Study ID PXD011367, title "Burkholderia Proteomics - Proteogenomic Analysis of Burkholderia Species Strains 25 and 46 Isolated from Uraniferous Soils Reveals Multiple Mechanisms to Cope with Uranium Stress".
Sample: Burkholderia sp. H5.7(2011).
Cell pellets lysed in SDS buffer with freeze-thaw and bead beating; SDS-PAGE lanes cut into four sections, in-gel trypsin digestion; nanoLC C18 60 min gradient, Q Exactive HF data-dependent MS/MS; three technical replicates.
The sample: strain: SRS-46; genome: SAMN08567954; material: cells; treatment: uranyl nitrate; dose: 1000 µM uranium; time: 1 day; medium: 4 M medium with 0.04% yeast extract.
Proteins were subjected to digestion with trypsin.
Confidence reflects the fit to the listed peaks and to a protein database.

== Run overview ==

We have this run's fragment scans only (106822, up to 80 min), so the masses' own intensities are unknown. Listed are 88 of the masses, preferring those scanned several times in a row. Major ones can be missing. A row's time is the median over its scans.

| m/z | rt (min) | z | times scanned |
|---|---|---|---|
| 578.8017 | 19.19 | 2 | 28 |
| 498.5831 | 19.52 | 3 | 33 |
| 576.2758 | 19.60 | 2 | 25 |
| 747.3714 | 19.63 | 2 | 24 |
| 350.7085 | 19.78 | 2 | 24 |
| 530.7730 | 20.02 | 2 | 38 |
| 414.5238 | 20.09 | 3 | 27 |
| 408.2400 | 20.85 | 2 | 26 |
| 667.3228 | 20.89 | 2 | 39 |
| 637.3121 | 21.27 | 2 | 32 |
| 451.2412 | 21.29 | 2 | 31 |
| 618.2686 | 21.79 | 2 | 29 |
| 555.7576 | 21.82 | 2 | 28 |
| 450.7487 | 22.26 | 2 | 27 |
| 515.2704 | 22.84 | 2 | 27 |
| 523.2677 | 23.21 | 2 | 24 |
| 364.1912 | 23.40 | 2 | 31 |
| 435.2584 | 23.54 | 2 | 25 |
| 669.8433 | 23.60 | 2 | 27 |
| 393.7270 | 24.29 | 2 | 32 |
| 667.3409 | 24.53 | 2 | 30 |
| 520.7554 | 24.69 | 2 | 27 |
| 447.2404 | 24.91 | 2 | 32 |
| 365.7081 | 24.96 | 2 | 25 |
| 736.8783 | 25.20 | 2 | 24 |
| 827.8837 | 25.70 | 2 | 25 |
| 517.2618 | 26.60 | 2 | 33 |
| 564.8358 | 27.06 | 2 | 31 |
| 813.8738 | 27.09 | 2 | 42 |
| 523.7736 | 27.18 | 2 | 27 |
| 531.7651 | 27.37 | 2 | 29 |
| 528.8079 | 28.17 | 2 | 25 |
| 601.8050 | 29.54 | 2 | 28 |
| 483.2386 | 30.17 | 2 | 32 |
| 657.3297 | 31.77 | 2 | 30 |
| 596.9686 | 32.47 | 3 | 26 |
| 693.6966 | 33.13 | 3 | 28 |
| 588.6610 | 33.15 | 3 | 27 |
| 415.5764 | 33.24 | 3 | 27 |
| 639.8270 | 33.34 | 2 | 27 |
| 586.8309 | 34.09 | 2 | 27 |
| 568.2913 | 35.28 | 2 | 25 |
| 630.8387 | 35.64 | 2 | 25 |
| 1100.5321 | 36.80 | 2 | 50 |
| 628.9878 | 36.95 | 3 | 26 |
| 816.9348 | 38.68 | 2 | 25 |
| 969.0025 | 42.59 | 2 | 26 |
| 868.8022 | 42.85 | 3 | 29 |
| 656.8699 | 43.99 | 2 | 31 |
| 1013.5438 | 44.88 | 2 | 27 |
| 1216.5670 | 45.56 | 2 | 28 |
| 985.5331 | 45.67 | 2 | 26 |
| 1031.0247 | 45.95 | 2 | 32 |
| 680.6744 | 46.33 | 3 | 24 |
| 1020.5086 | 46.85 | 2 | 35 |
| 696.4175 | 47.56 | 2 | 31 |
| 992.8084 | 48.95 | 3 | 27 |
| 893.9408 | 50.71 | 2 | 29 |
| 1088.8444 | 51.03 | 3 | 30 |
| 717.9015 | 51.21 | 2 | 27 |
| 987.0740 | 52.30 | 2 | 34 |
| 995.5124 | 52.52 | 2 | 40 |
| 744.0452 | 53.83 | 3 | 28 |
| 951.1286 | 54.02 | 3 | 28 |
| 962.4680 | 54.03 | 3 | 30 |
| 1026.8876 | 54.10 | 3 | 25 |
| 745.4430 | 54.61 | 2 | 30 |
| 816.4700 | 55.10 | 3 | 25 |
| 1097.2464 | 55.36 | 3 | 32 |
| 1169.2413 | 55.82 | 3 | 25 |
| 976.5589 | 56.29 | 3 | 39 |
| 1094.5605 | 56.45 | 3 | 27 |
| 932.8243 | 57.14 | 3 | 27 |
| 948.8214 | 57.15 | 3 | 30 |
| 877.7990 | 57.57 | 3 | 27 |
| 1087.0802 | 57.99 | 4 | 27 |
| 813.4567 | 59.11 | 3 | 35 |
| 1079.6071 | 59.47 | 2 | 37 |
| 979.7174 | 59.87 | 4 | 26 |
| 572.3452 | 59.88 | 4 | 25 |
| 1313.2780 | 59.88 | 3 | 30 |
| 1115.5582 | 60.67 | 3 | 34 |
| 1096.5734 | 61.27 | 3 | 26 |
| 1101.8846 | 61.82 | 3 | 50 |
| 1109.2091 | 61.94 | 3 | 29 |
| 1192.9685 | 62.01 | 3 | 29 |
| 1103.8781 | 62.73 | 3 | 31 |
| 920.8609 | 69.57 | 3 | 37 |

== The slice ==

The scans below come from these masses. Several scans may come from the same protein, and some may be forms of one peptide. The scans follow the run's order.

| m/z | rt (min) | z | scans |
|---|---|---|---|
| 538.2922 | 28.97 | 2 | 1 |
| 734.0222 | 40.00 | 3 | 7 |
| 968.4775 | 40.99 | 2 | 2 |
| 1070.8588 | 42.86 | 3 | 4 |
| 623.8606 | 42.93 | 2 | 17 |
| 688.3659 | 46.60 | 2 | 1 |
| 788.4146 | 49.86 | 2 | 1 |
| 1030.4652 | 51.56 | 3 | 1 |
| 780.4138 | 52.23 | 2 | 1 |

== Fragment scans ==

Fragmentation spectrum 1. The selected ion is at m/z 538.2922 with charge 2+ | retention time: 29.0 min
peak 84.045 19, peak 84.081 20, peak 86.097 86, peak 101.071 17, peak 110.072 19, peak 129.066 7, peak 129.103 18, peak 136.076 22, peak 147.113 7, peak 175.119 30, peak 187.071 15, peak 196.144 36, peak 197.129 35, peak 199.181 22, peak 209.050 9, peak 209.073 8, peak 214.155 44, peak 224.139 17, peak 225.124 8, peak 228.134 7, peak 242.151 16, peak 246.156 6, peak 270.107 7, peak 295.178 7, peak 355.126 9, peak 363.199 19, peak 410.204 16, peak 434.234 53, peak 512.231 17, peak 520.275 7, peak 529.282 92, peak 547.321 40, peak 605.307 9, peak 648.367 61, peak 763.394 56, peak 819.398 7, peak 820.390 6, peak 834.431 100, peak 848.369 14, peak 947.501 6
What it could be:
  QLADTIASTR (prob. 99%)
Peak identities:
m/z 84.045: Imm-Q-17
m/z 86.097: Imm-L/I
m/z 101.071: a1
m/z 175.119: y1
m/z 187.071: int. AD
m/z 214.155: a2
m/z 224.139: b2-18
m/z 225.124: b2-17
m/z 242.151: b2
m/z 295.178: b3-18
m/z 363.199: y3
m/z 410.204: b4-18
m/z 434.234: y4
m/z 512.231: b5-17
m/z 529.282: p-18^2
m/z 547.321: y5
m/z 648.367: y6
m/z 763.394: y7
m/z 834.431: y8

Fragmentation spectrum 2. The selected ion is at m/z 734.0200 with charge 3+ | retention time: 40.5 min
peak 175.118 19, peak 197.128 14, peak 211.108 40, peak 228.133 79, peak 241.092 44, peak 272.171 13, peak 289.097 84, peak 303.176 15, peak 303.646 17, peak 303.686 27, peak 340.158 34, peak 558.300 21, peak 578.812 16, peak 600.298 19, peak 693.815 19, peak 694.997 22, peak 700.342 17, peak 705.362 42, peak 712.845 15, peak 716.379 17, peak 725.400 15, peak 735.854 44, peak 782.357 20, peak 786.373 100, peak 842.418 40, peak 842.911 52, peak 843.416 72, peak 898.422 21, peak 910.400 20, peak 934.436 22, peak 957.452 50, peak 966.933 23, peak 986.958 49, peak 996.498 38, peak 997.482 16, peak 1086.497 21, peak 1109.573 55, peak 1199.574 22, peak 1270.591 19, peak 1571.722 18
What it could be:
  VQC[+57.0215]QITAEALEDHFGAASPR (prob. 99%)
Peak identities:
m/z 175.118: y1
m/z 211.108: b2-17
m/z 228.133: b2
m/z 272.171: y2
m/z 289.097: int. QC[+57.0215]
m/z 558.300: y6
m/z 600.298: y11^2
m/z 700.342: y13^2
m/z 705.362: y7
m/z 735.854: y14^2
m/z 786.373: y15^2
m/z 842.418: y8
m/z 842.911: y16^2
m/z 843.416: y16^2 13C
m/z 898.422: y17-17^2
m/z 957.452: y9
m/z 986.958: y18^2
m/z 1086.497: y10
m/z 1199.574: y11
m/z 1571.722: y15

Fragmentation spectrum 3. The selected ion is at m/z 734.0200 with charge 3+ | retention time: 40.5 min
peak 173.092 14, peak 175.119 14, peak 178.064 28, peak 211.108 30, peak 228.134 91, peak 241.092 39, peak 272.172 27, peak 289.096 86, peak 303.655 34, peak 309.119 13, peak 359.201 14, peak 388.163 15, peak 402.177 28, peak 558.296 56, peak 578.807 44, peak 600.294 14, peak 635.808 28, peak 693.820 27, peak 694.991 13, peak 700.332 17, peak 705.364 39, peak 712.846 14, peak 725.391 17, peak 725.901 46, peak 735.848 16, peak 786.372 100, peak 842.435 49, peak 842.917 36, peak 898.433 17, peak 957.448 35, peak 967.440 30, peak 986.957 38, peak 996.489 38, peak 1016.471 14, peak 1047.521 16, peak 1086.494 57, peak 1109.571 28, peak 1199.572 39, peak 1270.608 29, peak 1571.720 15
The same precursor as scan 2 and at about the same time. Shared peaks include that scan's y11, y11^2, y13^2, y14^2, y15, y15^2, y16^2 and y18^2.
What it could be:
  VQC[+57.0215]QITAEALEDHFGAASPR (prob. 99%)
Peak identities:
m/z 173.092: int. TA
m/z 175.119: y1
m/z 211.108: b2-17
m/z 228.134: b2
m/z 272.172: y2
m/z 289.096: int. QC[+57.0215]
m/z 359.201: y3
m/z 388.163: b3
m/z 402.177: int. C[+57.0215]QI
m/z 558.296: y6
m/z 600.294: y11^2
m/z 635.808: y12^2
m/z 700.332: y13^2
m/z 705.364: y7
m/z 735.848: y14^2
m/z 786.372: y15^2
m/z 842.435: y8
m/z 842.917: y16^2
m/z 898.433: y17-17^2
m/z 957.448: y9
m/z 986.957: y18^2
m/z 1086.494: y10
m/z 1199.572: y11
m/z 1270.608: y12
m/z 1571.720: y15

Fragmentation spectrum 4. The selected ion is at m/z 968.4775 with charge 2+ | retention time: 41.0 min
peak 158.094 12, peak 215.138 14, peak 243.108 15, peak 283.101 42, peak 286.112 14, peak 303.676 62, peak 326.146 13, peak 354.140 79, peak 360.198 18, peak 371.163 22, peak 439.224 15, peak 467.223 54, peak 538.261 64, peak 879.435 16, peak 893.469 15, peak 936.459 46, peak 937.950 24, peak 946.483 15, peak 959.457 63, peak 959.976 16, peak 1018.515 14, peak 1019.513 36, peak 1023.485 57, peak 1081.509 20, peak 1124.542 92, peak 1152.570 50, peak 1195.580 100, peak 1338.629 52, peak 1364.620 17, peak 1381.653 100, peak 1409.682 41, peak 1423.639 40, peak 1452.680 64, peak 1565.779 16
What it could be:
  QGNALAWATSGGQGFK[+43.0058]GSR (prob. 40%)
Peak identities:
m/z 158.094: a2
m/z 243.108: int. GNA
m/z 283.101: b3-17
m/z 354.140: b4-17
m/z 371.163: b4
m/z 467.223: b5-17
m/z 538.261: b6-17
m/z 879.435: y8
m/z 936.459: y9
m/z 959.457: p-18^2
m/z 959.976: p-17^2
m/z 1023.485: y10
m/z 1124.542: y11
m/z 1195.580: y12
m/z 1364.620: y13-17
m/z 1381.653: y13
m/z 1452.680: y14
m/z 1565.779: y15

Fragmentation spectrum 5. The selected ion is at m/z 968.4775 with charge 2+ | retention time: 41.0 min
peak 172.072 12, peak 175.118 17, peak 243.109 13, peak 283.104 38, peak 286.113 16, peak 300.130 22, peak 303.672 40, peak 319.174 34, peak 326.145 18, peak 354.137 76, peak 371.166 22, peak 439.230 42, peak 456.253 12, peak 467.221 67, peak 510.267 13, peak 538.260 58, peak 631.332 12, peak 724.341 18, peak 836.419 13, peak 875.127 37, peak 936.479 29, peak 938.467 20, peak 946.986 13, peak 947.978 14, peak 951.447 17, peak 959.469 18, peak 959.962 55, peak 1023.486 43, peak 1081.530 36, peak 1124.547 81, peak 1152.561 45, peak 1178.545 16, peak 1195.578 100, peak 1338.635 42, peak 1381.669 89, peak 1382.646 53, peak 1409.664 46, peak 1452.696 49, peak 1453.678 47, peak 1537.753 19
What it could be:
  QGNALAWATSGGQGFK[+43.0058]GSR (prob. 85%)
Peak identities:
m/z 172.072: int. GN
m/z 175.118: y1
m/z 243.109: int. GNA
m/z 283.104: b3-17
m/z 300.130: b3
m/z 319.174: y3
m/z 354.137: b4-17
m/z 371.166: b4
m/z 467.221: b5-17
m/z 538.260: b6-17
m/z 724.341: b7-17
m/z 936.479: y9
m/z 959.469: p-18^2
m/z 959.962: p-17^2
m/z 1023.486: y10
m/z 1124.547: y11
m/z 1178.545: y12-17
m/z 1195.578: y12
m/z 1381.669: y13
m/z 1452.696: y14

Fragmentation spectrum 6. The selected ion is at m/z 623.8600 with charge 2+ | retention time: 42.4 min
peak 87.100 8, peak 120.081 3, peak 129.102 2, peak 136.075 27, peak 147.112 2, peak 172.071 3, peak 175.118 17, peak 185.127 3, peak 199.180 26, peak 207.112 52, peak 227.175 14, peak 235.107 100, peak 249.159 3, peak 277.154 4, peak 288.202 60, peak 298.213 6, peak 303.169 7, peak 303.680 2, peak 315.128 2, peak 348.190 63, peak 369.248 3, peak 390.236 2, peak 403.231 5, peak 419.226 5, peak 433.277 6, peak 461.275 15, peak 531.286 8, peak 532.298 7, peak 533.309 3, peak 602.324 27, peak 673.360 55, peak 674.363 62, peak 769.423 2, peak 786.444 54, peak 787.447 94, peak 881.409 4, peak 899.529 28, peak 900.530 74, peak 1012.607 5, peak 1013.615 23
What it could be: no reliable match

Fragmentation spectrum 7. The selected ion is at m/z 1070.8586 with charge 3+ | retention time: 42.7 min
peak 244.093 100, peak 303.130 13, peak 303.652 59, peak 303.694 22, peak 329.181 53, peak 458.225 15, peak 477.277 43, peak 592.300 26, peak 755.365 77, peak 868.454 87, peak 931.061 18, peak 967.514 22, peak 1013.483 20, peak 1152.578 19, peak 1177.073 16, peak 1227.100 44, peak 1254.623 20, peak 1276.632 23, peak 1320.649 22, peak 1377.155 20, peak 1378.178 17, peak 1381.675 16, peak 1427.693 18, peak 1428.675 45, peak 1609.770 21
What it could be: none found

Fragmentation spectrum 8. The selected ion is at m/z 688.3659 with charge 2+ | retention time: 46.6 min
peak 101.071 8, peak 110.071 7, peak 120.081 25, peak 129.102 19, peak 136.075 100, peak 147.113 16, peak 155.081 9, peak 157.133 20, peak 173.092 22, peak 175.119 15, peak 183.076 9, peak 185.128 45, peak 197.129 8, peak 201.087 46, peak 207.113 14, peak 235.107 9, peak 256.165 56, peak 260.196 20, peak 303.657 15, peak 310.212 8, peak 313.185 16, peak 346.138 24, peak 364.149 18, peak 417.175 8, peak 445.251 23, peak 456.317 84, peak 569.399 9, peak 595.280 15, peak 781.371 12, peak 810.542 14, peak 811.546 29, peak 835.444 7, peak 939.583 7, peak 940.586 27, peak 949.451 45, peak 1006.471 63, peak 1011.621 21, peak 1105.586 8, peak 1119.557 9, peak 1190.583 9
What it could be:
  IAALGPAWFSGER selected as M+1 (prob. 99%)
Peak identities:
m/z 120.081: Imm-F
m/z 157.133: a2
m/z 175.119: y1
m/z 185.128: b2
m/z 256.165: b3
m/z 313.185: int. AALG
m/z 595.280: y5
m/z 949.451: y8
m/z 1006.471: y9
m/z 1119.557: y10
m/z 1190.583: y11

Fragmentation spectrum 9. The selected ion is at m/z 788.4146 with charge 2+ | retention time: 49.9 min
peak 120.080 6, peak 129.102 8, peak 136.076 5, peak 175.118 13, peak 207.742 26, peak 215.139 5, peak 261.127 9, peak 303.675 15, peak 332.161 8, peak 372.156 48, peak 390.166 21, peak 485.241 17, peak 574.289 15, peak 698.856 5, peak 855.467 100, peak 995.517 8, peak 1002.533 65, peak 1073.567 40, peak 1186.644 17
What it could be:
  ELM[+15.9949]LAFPALVNGER (prob. 90%)
Peak identities:
m/z 120.080: Imm-F
m/z 175.118: y1
m/z 215.139: a2
m/z 261.127: int. LM[+15.9949]
m/z 332.161: int. M[+15.9949]LA
m/z 372.156: b3-18
m/z 390.166: b3
m/z 485.241: b4-18
m/z 574.289: b5
m/z 855.467: y8
m/z 1002.533: b9
m/z 1073.567: y10
m/z 1186.644: y11

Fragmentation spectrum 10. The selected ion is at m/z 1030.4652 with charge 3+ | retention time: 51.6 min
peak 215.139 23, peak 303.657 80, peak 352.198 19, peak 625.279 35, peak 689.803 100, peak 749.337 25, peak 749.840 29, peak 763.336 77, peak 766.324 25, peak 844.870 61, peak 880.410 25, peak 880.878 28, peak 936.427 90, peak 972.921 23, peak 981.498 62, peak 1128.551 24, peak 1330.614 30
What it could be:
  DFTQHHALP[+15.9949]ADEFYADSFTSAADLAHPV (prob. 30%)
Peak identities:
m/z 215.139: y2
m/z 352.198: y3
m/z 625.279: b11^2
m/z 689.803: b12^2
m/z 763.336: b13^2
m/z 766.324: b6
m/z 844.870: b14^2
m/z 981.498: y10
m/z 1128.551: y11
m/z 1330.614: y13

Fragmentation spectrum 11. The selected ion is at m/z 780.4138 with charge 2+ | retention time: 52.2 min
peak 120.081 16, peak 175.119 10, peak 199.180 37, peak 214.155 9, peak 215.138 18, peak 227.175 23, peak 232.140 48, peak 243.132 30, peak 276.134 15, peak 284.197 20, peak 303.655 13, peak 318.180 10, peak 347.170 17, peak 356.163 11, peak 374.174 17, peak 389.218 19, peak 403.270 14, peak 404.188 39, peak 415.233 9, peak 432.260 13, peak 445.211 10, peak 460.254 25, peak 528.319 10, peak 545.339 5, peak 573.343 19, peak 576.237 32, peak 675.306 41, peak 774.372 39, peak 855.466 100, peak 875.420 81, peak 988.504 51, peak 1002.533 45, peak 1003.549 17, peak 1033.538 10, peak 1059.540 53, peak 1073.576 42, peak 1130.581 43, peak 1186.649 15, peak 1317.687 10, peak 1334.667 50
Relative to scan 9, the neutral mass is about 16.00 Da lighter. Recurring here: scan 9's y1, y8, y10 and y11. Shifted by that mass: that scan's b3 to 374.174.
What it could be:
  ELMLAFPALVNGER (prob. 90%)
Peak identities:
m/z 120.081: Imm-F
m/z 175.119: y1
m/z 215.138: a2
m/z 243.132: b2
m/z 356.163: b3-18
m/z 374.174: b3
m/z 855.466: y8
m/z 1002.533: y9
m/z 1073.576: y10
m/z 1186.649: y11
m/z 1317.687: y12
Another precursor seems to contribute: ILGFAALTVVGDGDGR (2+), giving b2 227.175, y2 232.140, b3 284.197, y4 404.188, y6 576.237, y7 675.306, y8 774.372, y9 875.420, y10 988.504, y11 1059.540, y12 1130.581, y14 1334.667

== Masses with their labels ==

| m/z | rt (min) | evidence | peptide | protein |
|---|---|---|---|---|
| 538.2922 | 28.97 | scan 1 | QLADTIASTR | ABC transporter (A0AAQ0FAZ7) |
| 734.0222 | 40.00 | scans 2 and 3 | VQC[+57.0215]QITAEALEDHFGAASPR | a variant or close relative of DUF1488 domain-containing protein (A0A119MV07) |
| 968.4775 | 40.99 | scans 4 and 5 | QGNALAWATSGGQGFK[+43.0058]GSR | rpsK |
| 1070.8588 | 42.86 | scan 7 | no label | - |
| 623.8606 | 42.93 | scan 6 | no label | - |
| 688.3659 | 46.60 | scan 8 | IAALGPAWFSGER selected as M+1 | ABC transporter (A0AAQ0FAZ7) |
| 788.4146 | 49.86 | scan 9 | ELM[+15.9949]LAFPALVNGER | DUF1488 domain-containing protein (A0A119MV07) |
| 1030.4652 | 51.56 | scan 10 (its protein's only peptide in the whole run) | DFTQHHALP[+15.9949]ADEFYADSFTSAADLAHPV (only a guess) | 2Fe-2S iron-sulfur cluster binding domain protein (A0AA88Z8G1), if the peptide is right (rests on one peptide) |
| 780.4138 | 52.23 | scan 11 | ELMLAFPALVNGER | DUF1488 domain-containing protein (A0A119MV07) |

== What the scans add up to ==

- Scans 1 and 8: 2 peptides of ABC transporter (DPR02_28385, A0AAQ0FAZ7, Burkholderia cepacia). These scans cover residues 99-111 and 903-912 of its 1179 residues.
- Scans 2, 3, 9 and 11: 2 peptides of DUF1488 domain-containing protein (WL73_29805, A0A119MV07, Burkholderia ubonensis) or of its close relatives.